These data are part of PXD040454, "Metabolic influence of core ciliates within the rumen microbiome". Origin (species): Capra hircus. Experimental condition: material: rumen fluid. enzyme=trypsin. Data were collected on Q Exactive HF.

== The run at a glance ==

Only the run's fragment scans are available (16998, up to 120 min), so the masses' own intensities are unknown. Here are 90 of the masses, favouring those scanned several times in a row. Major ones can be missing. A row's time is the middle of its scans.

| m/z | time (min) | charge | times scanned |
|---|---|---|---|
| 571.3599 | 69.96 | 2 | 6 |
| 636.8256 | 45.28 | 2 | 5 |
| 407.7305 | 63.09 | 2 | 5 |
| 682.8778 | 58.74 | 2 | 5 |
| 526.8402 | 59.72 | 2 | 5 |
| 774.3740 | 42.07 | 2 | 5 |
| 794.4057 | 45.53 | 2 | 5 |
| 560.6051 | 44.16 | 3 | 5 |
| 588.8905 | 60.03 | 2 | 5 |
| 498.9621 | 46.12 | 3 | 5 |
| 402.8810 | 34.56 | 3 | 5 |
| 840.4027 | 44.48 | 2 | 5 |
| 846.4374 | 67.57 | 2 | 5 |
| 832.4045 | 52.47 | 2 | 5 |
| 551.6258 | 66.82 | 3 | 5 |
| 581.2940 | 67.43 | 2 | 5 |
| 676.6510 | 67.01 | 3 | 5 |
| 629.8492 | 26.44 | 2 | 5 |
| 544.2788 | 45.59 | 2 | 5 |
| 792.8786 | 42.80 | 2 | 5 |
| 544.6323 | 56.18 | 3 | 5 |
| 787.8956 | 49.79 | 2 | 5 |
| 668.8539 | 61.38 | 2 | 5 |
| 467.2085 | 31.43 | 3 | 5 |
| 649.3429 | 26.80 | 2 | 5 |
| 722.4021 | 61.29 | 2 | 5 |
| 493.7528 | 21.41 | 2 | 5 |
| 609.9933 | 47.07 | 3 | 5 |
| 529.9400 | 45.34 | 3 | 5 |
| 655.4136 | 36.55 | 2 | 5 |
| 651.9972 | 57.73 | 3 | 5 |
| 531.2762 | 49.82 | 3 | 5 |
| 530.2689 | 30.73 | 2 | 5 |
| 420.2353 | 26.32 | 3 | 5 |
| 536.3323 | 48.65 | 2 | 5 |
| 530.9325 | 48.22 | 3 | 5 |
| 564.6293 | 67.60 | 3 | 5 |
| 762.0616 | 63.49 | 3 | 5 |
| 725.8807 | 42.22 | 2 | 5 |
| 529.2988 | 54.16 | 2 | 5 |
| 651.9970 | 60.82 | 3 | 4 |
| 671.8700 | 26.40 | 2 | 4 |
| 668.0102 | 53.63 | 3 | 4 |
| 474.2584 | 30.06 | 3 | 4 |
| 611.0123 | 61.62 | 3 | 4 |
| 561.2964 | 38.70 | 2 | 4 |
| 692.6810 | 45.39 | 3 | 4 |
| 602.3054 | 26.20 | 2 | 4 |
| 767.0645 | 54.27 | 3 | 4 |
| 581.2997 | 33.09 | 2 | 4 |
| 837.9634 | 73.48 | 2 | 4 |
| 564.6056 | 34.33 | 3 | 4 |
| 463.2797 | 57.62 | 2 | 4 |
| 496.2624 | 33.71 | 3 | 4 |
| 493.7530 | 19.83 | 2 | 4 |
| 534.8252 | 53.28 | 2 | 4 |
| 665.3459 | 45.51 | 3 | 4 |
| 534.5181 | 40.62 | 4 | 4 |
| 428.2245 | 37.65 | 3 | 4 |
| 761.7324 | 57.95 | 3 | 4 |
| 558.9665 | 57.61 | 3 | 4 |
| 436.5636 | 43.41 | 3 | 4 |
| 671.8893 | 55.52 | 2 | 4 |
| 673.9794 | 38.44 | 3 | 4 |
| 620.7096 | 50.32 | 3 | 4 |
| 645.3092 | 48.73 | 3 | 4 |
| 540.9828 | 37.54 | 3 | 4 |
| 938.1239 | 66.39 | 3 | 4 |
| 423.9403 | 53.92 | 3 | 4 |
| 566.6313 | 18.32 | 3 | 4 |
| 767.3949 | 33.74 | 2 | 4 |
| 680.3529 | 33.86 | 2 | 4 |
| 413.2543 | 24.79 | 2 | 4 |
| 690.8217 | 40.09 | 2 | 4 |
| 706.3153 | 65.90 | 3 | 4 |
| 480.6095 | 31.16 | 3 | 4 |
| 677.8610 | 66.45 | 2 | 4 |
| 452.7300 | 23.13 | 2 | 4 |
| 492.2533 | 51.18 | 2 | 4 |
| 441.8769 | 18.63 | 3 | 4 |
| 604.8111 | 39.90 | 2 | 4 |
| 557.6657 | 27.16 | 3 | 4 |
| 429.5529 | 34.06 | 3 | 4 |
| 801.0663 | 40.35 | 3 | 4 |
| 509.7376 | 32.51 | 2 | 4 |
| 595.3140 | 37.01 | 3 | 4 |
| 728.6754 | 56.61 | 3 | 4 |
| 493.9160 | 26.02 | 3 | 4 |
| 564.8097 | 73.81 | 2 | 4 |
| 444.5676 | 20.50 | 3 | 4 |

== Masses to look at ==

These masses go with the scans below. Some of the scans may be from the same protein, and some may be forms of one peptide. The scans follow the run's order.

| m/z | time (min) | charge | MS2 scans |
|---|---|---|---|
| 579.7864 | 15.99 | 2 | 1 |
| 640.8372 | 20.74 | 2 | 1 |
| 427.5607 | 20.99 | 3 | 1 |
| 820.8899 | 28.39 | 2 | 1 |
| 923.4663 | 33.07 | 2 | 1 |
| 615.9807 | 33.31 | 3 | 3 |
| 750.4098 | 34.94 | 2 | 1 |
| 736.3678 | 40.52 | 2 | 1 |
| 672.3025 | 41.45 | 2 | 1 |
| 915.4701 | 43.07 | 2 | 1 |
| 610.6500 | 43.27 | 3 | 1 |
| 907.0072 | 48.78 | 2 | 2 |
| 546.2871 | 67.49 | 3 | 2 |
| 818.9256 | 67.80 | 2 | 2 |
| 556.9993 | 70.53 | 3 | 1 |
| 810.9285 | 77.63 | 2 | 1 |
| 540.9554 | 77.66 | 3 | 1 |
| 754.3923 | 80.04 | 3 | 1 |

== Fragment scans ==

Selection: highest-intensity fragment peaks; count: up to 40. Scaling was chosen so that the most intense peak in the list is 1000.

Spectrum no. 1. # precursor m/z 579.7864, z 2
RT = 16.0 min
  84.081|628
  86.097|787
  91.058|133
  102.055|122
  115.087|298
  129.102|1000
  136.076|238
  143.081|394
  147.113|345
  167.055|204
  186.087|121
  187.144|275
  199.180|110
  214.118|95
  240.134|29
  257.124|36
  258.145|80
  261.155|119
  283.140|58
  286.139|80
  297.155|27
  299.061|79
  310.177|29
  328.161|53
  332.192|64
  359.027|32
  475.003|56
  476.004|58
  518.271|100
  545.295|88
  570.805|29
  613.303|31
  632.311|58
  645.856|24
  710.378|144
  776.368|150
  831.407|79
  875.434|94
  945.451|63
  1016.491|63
Peak identities: 84.081 imm(K-NH3) | 115.087 a2 | 129.102 y1-H2O | 143.081 b2 | 147.113 y1 | 214.118 b3 | 257.124 int AAN | 261.155 y2 | 328.161 b4 | 332.192 y3 | 518.271 y4 | 632.311 y5 | 831.407 y7 | 945.451 y8 | 1016.491 y9
Sequence: AAANAQNWANK
Chance of being right: 99%

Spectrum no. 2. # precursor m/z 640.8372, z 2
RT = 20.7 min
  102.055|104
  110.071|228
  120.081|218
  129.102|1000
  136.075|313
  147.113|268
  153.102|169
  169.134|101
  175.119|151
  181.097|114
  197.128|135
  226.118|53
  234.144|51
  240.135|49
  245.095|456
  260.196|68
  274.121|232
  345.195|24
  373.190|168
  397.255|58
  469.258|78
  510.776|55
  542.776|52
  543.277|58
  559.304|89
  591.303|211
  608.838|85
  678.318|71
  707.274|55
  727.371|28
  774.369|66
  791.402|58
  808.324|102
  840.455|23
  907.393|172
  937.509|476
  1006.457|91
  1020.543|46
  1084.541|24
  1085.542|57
Peak identities: 102.055 imm(E) | 110.071 imm(H) | 129.102 y1-H2O | 147.113 y1 | 169.134 a2 | 197.128 b2 | 260.196 y2 | 397.255 y3 | 469.258 y8²⁺ | 510.776 y9-CH4SO²⁺ | 542.776 y9²⁺ | 543.277 y9²⁺ isotope | 559.304 y10-CH4SO²⁺ | 591.303 y10²⁺ | 608.838 precursor-CH4SO²⁺ | 678.318 int PLNSEH | 727.371 y6 | 840.455 y7 | 937.509 y8 | 1020.543 y9-CH4SO | 1084.541 y9
Sequence: VPM(+15.99)PLNSEHLK
Chance of being right: 99%

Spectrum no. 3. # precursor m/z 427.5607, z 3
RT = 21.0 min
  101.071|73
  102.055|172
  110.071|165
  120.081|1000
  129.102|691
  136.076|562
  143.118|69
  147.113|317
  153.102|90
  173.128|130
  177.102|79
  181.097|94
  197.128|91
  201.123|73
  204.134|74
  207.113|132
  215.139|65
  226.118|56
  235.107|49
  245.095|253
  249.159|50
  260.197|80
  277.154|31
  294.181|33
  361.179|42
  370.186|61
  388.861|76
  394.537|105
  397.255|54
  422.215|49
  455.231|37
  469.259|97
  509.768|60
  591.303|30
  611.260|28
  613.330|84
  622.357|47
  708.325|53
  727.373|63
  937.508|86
The same neutral mass as scan 2, at another charge and at about the same time. Recurring here: scan 2's b2, y1, y2, y3, y6, y8, y8²⁺ and y10²⁺.
Peak identities: 102.055 imm(E) | 110.071 imm(H) | 129.102 y1-H2O | 147.113 y1 | 197.128 b2 | 260.197 y2 | 394.537 y10³⁺ | 397.255 y3 | 469.259 y8²⁺ | 591.303 y10²⁺ | 613.330 y5 | 727.373 y6 | 937.508 y8
Sequence: VPM(+15.99)PLNSEHLK
Chance of being right: 99%

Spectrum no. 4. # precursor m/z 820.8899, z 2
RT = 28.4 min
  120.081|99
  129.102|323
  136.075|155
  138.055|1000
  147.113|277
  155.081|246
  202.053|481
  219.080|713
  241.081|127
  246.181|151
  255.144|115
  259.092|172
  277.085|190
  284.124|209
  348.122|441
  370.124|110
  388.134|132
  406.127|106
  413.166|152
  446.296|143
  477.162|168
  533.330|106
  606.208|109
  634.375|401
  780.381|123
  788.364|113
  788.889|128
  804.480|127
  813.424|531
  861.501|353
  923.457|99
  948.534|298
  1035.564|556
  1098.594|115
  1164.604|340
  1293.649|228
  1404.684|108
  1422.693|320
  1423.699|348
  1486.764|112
Peak identities: 129.102 y1-H2O | 147.113 y1 | 155.081 b2-CH4SO | 219.080 b2 | 241.081 int EE-H2O | 246.181 y2 | 259.092 int EE | 277.085 int M(+15.99)E | 284.124 b3-CH4SO | 348.122 b3 | 370.124 int EEE-H2O | 388.134 int EEE | 406.127 int M(+15.99)EE | 413.166 b4-CH4SO | 446.296 y4 | 477.162 b4 | 533.330 y5 | 606.208 b5 | 634.375 y6 | 788.889 precursor-CH4SO²⁺ | 804.480 y8 | 861.501 y9 | 948.534 y10 | 1035.564 y11 | 1164.604 y12 | 1293.649 y13 | 1404.684 y14-H2O | 1422.693 y14 | 1423.699 y14 isotope
Sequence: AM(+15.99)EEESSGGITSSLVK
Chance of being right: 99%

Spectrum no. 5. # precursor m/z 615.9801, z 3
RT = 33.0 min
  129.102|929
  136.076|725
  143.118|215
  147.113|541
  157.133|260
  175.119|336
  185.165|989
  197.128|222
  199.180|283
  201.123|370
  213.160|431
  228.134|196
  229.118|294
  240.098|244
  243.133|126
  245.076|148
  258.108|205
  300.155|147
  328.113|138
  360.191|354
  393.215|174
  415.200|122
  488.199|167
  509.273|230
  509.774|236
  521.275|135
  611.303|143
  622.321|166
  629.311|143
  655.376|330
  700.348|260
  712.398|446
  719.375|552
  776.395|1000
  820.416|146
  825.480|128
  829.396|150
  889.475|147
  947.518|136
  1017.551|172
Peak identities: 129.102 y1-H2O | 147.113 y1 | 185.165 a2 | 201.123 int ID-CO | 213.160 b2 | 229.118 int ID | 240.098 int EQ-H2O | 245.076 int DE | 258.108 int EQ | 360.191 y6²⁺ | 393.215 y3 | 509.273 y9²⁺ | 509.774 y9²⁺ isotope | 521.275 y4 | 611.303 b6-H2O | 622.321 y5 | 629.311 b6 | 655.376 y6-CH4SO | 700.348 b7 | 712.398 y7-CH4SO | 719.375 y6 | 776.395 y7 | 825.480 y8-CH4SO | 829.396 b8 | 889.475 y8
Sequence: VIDETAAEQLGPTQM(+15.99)VK
Chance of being right: 99%

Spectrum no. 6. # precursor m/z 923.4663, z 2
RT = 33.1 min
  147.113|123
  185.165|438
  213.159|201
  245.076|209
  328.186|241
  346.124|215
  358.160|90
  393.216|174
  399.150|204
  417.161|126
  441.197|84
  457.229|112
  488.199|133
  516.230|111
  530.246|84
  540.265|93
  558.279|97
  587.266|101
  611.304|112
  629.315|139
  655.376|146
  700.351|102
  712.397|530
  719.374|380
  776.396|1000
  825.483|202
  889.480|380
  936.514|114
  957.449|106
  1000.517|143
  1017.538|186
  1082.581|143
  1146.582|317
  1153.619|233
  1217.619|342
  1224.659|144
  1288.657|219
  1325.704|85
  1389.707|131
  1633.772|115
Same neutral mass as scan 5, in a different charge state and at about the same time. The peaks in common include scan 5's b2, b6, b7, y1, y3, y6, y7 and y8.
Peak identities: 147.113 y1 | 185.165 a2 | 213.159 b2 | 245.076 int DE | 328.186 b3 | 346.124 int DET | 358.160 int IDE | 393.216 y3 | 417.161 int DETA | 457.229 b4 | 540.265 b5-H2O | 558.279 b5 | 611.304 b6-H2O | 629.315 b6 | 655.376 y6-CH4SO | 700.351 b7 | 712.397 y7-CH4SO | 719.374 y6 | 776.396 y7 | 825.483 y8-CH4SO | 889.480 y8 | 957.449 b9 | 1000.517 y9-NH3 | 1017.538 y9 | 1082.581 y10-CH4SO | 1146.582 y10 | 1153.619 y11-CH4SO | 1217.619 y11 | 1224.659 y12-CH4SO | 1288.657 y12 | 1325.704 y13-CH4SO | 1389.707 y13 | 1633.772 y15
Sequence: VIDETAAEQLGPTQM(+15.99)VK
Chance of being right: 99%

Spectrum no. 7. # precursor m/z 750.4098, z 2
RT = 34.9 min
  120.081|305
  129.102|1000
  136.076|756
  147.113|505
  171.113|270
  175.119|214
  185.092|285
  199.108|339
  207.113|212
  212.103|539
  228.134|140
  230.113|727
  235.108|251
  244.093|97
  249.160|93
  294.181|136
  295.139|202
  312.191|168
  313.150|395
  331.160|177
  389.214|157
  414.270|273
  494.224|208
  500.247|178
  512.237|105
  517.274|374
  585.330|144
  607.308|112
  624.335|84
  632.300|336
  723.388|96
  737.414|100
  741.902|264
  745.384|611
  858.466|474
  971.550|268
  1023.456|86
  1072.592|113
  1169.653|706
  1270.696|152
Peak identities: 129.102 y1-H2O | 147.113 y1 | 171.113 int TP-CO | 199.108 int TP | 212.103 b2-H2O | 230.113 b2 | 244.093 int DQ | 294.181 int PTL-H2O | 312.191 int PTL | 313.150 b3-H2O | 331.160 b3 | 389.214 y4 | 500.247 y5-NH3 | 512.237 b5-NH3 | 517.274 y5 | 585.330 y11²⁺ | 624.335 b6-H2O | 632.300 y6 | 737.414 b7-H2O | 745.384 y7 | 858.466 y8 | 971.550 y9 | 1072.592 y10 | 1169.653 y11 | 1270.696 y12
Sequence: QTTPTLILDQGNAK
Chance of being right: 99%

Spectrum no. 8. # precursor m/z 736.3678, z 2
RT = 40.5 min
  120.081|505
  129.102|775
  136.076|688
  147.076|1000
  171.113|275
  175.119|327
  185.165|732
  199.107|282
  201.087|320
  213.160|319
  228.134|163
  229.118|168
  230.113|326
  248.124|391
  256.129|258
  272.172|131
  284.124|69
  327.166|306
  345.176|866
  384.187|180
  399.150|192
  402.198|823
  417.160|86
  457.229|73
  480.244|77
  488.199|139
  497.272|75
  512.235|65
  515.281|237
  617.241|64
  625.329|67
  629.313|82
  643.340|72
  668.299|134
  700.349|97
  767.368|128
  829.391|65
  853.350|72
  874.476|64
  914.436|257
Relative to scan 6, this peptide measures about 374.20 Da lighter. Recurring here: scan 6's b2, b4, b6 and b7. Moved by the same mass: that scan's y6 to 345.176 (y3 here), y7 to 402.198 (y4 here), y8 to 515.281 (y5 here), y9 to 643.340 (y6 here).
Peak identities: 147.076 y1 | 171.113 int LG | 185.165 a2 | 199.107 int PT | 201.087 int AE | 213.160 b2 | 229.118 int ID | 230.113 y2-H2O | 248.124 y2 | 256.129 int GPT | 327.166 y3-H2O | 345.176 y3 | 384.187 y4-H2O | 402.198 y4 | 417.160 int DETA | 457.229 b4 | 497.272 y5-H2O | 515.281 y5 | 625.329 y6-H2O | 629.313 b6 | 643.340 y6 | 700.349 b7 | 829.391 b8
Sequence: VIDETAAEQLGPTQ
Chance of being right: 99%

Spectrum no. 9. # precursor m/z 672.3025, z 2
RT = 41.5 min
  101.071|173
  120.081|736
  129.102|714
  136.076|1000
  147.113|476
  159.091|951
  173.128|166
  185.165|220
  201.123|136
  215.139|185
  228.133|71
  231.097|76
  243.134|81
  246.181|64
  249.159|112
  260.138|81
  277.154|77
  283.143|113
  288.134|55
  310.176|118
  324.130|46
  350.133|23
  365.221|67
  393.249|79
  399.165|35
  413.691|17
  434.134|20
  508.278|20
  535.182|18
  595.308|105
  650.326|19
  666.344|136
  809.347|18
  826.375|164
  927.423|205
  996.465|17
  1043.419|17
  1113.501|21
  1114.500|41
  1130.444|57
Peak identities: 120.081 imm(F) | 129.102 y1-H2O | 147.113 y1 | 159.091 imm(W) | 231.097 b2 | 246.181 y2 | 260.138 int TW-CO | 288.134 int TW | 350.133 int SDF | 393.249 y3 | 399.165 b3-H2O | 413.691 y7²⁺ | 434.134 int C(+57.02)ASD | 508.278 y4 | 595.308 y5 | 666.344 y6 | 809.347 y7-NH3 | 826.375 y7 | 927.423 y8 | 1113.501 y9
Sequence: ETWTC(+57.02)ASDFVK
Chance of being right: 99%

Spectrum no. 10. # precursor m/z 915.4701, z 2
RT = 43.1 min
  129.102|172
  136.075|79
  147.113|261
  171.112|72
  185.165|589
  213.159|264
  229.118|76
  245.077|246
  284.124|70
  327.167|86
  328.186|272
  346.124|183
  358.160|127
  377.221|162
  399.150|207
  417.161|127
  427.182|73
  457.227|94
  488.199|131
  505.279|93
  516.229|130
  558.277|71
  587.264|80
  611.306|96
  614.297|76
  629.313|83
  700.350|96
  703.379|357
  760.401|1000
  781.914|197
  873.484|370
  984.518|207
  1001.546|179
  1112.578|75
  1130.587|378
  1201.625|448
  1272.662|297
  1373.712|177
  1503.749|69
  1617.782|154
Against scan 6, the neutral mass is about 15.99 Da lighter. Recurring here: scan 6's b2, b3, b4, b5, b6, b7 and y1. Moved by the same mass: that scan's y3 to 377.221, y6 to 703.379, y7 to 760.401, y8 to 873.484, y9 to 1001.546.
Peak identities: 129.102 y1-H2O | 147.113 y1 | 171.112 int LG | 185.165 a2 | 213.159 b2 | 229.118 int ID | 245.077 int DE | 327.167 int PTQ | 328.186 b3 | 346.124 int DET | 358.160 int IDE | 377.221 y3 | 417.161 int DETA | 457.227 b4 | 505.279 y4 | 558.277 b5 | 611.306 b6-H2O | 629.313 b6 | 700.350 b7 | 703.379 y6 | 760.401 y7 | 873.484 y8 | 984.518 y9-NH3 | 1001.546 y9 | 1112.578 y10-H2O | 1130.587 y10 | 1201.625 y11 | 1272.662 y12 | 1373.712 y13 | 1617.782 y15
Sequence: VIDETAAEQLGPTQMVK
Chance of being right: 99%

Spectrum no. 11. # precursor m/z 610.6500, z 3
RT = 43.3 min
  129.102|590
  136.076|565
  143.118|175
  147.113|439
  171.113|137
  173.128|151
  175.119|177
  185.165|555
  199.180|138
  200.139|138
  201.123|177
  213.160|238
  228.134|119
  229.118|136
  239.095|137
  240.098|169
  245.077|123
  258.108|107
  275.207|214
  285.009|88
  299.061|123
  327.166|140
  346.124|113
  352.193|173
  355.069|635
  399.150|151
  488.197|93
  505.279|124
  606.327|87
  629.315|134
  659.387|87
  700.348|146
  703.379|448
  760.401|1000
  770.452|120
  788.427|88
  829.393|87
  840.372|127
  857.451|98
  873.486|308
Same neutral mass as scan 10, at another charge and at about the same time. Recurring here: that scan's b2, b6, b7, y1, y4, y6, y7 and y8.
Peak identities: 129.102 y1-H2O | 143.118 int LG-CO | 147.113 y1 | 171.113 int LG | 185.165 a2 | 201.123 int ID-CO | 213.160 b2 | 229.118 int ID | 240.098 int EQ-H2O | 245.077 int DE | 258.108 int EQ | 327.166 int PTQ | 346.124 int DET | 352.193 y6²⁺ | 505.279 y4 | 606.327 y5 | 629.315 b6 | 700.348 b7 | 703.379 y6 | 760.401 y7 | 829.393 b8 | 873.486 y8
Sequence: VIDETAAEQLGPTQMVK
Chance of being right: 99%

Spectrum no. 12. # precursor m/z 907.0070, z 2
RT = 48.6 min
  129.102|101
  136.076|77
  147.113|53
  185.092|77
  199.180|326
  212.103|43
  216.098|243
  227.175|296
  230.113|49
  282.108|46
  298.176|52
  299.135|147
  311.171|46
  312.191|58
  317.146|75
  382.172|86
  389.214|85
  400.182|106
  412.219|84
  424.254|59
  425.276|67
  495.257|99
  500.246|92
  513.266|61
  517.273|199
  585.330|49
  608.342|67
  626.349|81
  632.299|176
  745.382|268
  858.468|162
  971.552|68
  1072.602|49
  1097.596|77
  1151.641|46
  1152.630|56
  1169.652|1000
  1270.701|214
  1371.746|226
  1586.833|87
Compared with scan 7, the neutral mass is about 313.19 Da heavier. Recurring here: that scan's y6, y7, y8, y9, y10, y11, y11²⁺ and y12.
Peak identities: 129.102 y1-H2O | 147.113 y1 | 199.180 a2 | 212.103 int QT-H2O | 216.098 int SQ | 227.175 b2 | 230.113 int QT | 299.135 int SQT-H2O | 312.191 int PTL | 317.146 int SQT | 389.214 y4 | 424.254 b4-H2O | 425.276 int PTLI | 500.246 y5-NH3 | 517.273 y5 | 585.330 y11²⁺ | 626.349 b6-H2O | 632.299 y6 | 745.382 y7 | 858.468 y8 | 971.552 y9 | 1072.602 y10 | 1151.641 y11-H2O | 1152.630 y11-NH3 | 1169.652 y11 | 1270.701 y12 | 1371.746 y13 | 1586.833 y15
Sequence: ILSQTTPTLILDQGNAK
Chance of being right: 99%

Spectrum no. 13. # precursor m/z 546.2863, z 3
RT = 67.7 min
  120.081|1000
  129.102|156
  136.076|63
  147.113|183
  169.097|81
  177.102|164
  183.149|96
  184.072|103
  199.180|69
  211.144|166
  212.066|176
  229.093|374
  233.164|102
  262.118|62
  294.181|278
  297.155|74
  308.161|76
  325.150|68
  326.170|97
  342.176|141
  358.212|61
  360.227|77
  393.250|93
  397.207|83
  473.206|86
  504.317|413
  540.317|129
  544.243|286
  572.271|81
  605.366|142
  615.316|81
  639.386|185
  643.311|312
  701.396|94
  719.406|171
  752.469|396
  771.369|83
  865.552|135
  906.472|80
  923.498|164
Peak identities: 120.081 imm(F) | 129.102 y1-H2O | 147.113 y1 | 169.097 b2 | 183.149 int PL-CO | 211.144 int PL | 262.118 int FN | 294.181 y2 | 326.170 int PLD | 358.212 int PLF | 397.207 b4 | 473.206 int PLDM(+15.99) | 504.317 y4 | 544.243 b5 | 572.271 int PLDM(+15.99)V | 605.366 y5 | 615.316 a6 | 643.311 b6 | 701.396 y6-H2O | 719.406 y6 | 771.369 b8 | 906.472 y8-NH3 | 923.498 y8
Sequence: APLDM(+15.99)VAGFNTPLFK
Chance of being right: 99%

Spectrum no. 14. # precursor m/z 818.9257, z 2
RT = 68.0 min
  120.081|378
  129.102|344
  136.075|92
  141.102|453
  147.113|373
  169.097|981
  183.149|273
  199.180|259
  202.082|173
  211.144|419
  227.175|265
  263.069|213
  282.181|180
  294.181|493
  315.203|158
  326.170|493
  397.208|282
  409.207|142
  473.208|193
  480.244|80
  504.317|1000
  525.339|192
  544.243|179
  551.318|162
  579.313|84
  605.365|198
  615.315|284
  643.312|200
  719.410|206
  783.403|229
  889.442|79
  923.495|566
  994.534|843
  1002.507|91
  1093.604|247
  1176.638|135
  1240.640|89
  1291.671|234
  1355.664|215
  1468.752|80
Same neutral mass as scan 13, at another charge and at about the same time. The peaks in common include that scan's b5, b6, y1, y2, y4, y5, y6 and y8.
Peak identities: 120.081 imm(F) | 129.102 y1-H2O | 141.102 a2 | 147.113 y1 | 169.097 b2 | 183.149 int PL-CO | 211.144 int PL | 263.069 int DM(+15.99) | 282.181 b3 | 294.181 y2 | 326.170 int PLD | 397.208 b4 | 473.208 int PLDM(+15.99) | 480.244 b5-CH4SO | 504.317 y4 | 544.243 b5 | 579.313 b6-CH4SO | 605.365 y5 | 615.315 a6 | 643.312 b6 | 719.410 y6 | 783.403 y14²⁺ | 923.495 y8 | 994.534 y9 | 1093.604 y10 | 1176.638 y11-CH4SO | 1240.640 y11 | 1291.671 y12-CH4SO | 1355.664 y12 | 1468.752 y13
Sequence: APLDM(+15.99)VAGFNTPLFK
Chance of being right: 99%

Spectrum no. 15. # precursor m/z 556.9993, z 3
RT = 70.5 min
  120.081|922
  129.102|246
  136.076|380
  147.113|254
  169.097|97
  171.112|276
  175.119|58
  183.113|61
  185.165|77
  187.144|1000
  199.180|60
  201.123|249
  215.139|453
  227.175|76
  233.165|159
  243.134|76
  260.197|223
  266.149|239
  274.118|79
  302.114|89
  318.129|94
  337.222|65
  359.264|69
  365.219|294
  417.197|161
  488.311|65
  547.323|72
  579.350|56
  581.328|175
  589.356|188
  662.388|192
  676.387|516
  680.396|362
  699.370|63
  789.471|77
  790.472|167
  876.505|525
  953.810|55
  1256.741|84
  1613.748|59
Peak identities: 129.102 y1-H2O | 147.113 y1 | 169.097 int PA | 171.112 int AV | 183.113 int LS-H2O | 187.144 a2 | 201.123 int LS | 215.139 b2 | 260.197 y2 | 266.149 int PPA | 318.129 int STE | 359.264 y3 | 365.219 int PPAV | 417.197 int STEV | 488.311 y4 | 581.328 b6 | 589.356 y5 | 662.388 b7-H2O | 676.387 y6 | 680.396 b7 | 789.471 y7 | 876.505 y8 | 1256.741 y12
Sequence: TLTPPAVLSLSTEVIK
Chance of being right: 99%

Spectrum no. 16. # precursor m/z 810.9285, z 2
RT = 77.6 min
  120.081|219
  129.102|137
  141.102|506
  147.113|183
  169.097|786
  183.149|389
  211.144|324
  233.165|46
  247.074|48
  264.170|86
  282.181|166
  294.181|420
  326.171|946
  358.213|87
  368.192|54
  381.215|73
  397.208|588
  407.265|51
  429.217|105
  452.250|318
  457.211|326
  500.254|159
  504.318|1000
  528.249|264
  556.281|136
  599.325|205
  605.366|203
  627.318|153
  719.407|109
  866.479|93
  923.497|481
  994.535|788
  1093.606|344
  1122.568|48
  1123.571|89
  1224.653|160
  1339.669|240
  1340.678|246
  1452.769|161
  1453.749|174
Compared with scan 14, this peptide measures about 15.99 Da lighter. The peaks in common include that scan's y1, y2, y4, y5, y6, y8, y9 and y10. Shifted by that mass: that scan's b5 to 528.249, b6 to 627.318, y11 to 1224.653, y12 to 1339.669.
Peak identities: 120.081 imm(F) | 129.102 y1-H2O | 141.102 a2 | 147.113 y1 | 169.097 b2 | 183.149 int PL-CO | 211.144 int PL | 247.074 int DM | 264.170 b3-H2O | 282.181 b3 | 294.181 y2 | 326.171 int PLD | 358.213 int PLF | 397.208 b4 | 407.265 y3 | 457.211 int PLDM | 500.254 a5 | 504.318 y4 | 528.249 b5 | 556.281 int PLDMV | 599.325 a6 | 605.366 y5 | 627.318 b6 | 719.407 y6 | 866.479 y7 | 923.497 y8 | 994.535 y9 | 1093.606 y10 | 1224.653 y11 | 1339.669 y12 | 1340.678 y12 isotope
Sequence: APLDMVAGFNTPLFK
Chance of being right: 99%

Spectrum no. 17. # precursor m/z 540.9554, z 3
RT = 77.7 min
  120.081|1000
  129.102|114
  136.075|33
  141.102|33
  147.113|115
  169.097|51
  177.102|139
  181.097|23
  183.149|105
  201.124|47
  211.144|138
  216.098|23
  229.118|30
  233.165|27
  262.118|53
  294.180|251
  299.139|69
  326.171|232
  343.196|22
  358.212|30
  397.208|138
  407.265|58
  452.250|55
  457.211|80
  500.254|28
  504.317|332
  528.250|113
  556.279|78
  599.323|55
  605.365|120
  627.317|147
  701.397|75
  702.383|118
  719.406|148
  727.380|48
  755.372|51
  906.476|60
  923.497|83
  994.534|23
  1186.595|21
Same neutral mass as scan 16, in a different charge state and at about the same time. Recurring here: that scan's y1, y2, y3, y4, y5, y6, y8 and y9.
Peak identities: 120.081 imm(F) | 129.102 y1-H2O | 141.102 a2 | 147.113 y1 | 169.097 b2 | 183.149 int PL-CO | 201.124 int LD-CO | 211.144 int PL | 216.098 int NT | 229.118 int LD | 262.118 int FN | 294.180 y2 | 326.171 int PLD | 358.212 int PLF | 397.208 b4 | 407.265 y3 | 457.211 int PLDM | 500.254 a5 | 504.317 y4 | 528.250 b5 | 556.279 int PLDMV | 599.323 a6 | 605.365 y5 | 627.317 b6 | 701.397 y6-H2O | 702.383 y6-NH3 | 719.406 y6 | 727.380 a8 | 755.372 b8 | 906.476 y8-NH3 | 923.497 y8 | 994.534 y9
Sequence: APLDMVAGFNTPLFK
Chance of being right: 99%

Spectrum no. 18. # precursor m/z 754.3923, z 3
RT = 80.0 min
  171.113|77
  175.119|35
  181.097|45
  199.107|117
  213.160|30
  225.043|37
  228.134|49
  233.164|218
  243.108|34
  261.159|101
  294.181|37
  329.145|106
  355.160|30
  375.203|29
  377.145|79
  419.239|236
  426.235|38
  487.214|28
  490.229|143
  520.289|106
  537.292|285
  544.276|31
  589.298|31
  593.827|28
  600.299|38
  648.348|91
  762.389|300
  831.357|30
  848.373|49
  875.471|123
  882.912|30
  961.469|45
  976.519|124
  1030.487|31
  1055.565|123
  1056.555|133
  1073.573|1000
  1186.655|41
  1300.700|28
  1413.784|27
Peak identities: 171.113 int PT-CO | 175.119 y1 | 181.097 int PT-H2O | 199.107 int PT | 228.134 int LN | 233.164 a2 | 243.108 int NQ | 261.159 b2 | 329.145 int NDV | 375.203 b3 | 377.145 int FND | 419.239 y3 | 426.235 int NLPT | 490.229 b4 | 520.289 y4 | 537.292 y9²⁺ | 589.298 b5 | 593.827 y10²⁺ | 648.348 y5 | 762.389 y6 | 831.357 b8-NH3 | 848.373 b8 | 875.471 y7 | 961.469 b9 | 976.519 y8 | 1055.565 y9-H2O | 1056.555 y9-NH3 | 1073.573 y9 | 1186.655 y10 | 1300.700 y11 | 1413.784 y12
Sequence: LFNDVGDSLNLPTLNQTPFR
Chance of being right: 99%

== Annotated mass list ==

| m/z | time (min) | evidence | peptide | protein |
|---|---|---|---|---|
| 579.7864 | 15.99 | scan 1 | AAANAQNWANK | CRISP3 |
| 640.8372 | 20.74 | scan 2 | VPM(+15.99)PLNSEHLK | Lipid-binding serum glycoprotein N-terminal domain-containing protein (A0A8C2P1R0) |
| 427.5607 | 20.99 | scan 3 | VPM(+15.99)PLNSEHLK | Lipid-binding serum glycoprotein N-terminal domain-containing protein (A0A8C2P1R0) |
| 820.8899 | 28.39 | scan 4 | AM(+15.99)EEESSGGITSSLVK | Lipid-binding serum glycoprotein N-terminal domain-containing protein (A0A8C2P1R0) |
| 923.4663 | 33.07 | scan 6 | VIDETAAEQLGPTQM(+15.99)VK | Lipid-binding serum glycoprotein N-terminal domain-containing protein (A0A8C2P1R0) |
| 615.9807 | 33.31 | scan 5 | VIDETAAEQLGPTQM(+15.99)VK | Lipid-binding serum glycoprotein N-terminal domain-containing protein (A0A8C2P1R0) |
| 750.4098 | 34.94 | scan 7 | QTTPTLILDQGNAK | Lipid-binding serum glycoprotein N-terminal domain-containing protein (A0A8C2P1R0) |
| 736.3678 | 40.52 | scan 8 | VIDETAAEQLGPTQ | Lipid-binding serum glycoprotein N-terminal domain-containing protein (A0A8C2P1R0) |
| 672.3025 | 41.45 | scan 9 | ETWTC(+57.02)ASDFVK | CRISP3 |
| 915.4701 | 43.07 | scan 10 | VIDETAAEQLGPTQMVK | Lipid-binding serum glycoprotein N-terminal domain-containing protein (A0A8C2P1R0) |
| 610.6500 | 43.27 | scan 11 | VIDETAAEQLGPTQMVK | Lipid-binding serum glycoprotein N-terminal domain-containing protein (A0A8C2P1R0) |
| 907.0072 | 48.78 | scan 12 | ILSQTTPTLILDQGNAK | Lipid-binding serum glycoprotein N-terminal domain-containing protein (A0A8C2P1R0) |
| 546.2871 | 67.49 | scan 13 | APLDM(+15.99)VAGFNTPLFK | Lipid-binding serum glycoprotein N-terminal domain-containing protein (A0A8C2P1R0) |
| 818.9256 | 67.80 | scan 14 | APLDM(+15.99)VAGFNTPLFK | Lipid-binding serum glycoprotein N-terminal domain-containing protein (A0A8C2P1R0) |
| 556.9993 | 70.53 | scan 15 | TLTPPAVLSLSTEVIK | Lipid-binding serum glycoprotein N-terminal domain-containing protein (A0A8C2P1R0) |
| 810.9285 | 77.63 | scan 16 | APLDMVAGFNTPLFK | Lipid-binding serum glycoprotein N-terminal domain-containing protein (A0A8C2P1R0) |
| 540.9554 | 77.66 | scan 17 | APLDMVAGFNTPLFK | Lipid-binding serum glycoprotein N-terminal domain-containing protein (A0A8C2P1R0) |
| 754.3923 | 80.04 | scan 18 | LFNDVGDSLNLPTLNQTPFR | Lipid-binding serum glycoprotein N-terminal domain-containing protein (A0A8C2P1R0) |

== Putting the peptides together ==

- Scans 1 and 9: 2 peptides of Cysteine-rich secretory protein 3 (CRISP3, A0A8C2R335). These scans cover residues 81-91 and 233-243 of its 257 residues.
- Scans 2, 3, 4, 5, 6, 7, 8, 10, 11, 12, 13, 14, 15, 16, 17 and 18: 9 peptides of Lipid-binding serum glycoprotein N-terminal domain-containing protein (A0A8C2P1R0). These scans cover residues 22-37, 61-76, 110-124, 219-229, 260-279 and 321-354 of its 532 residues.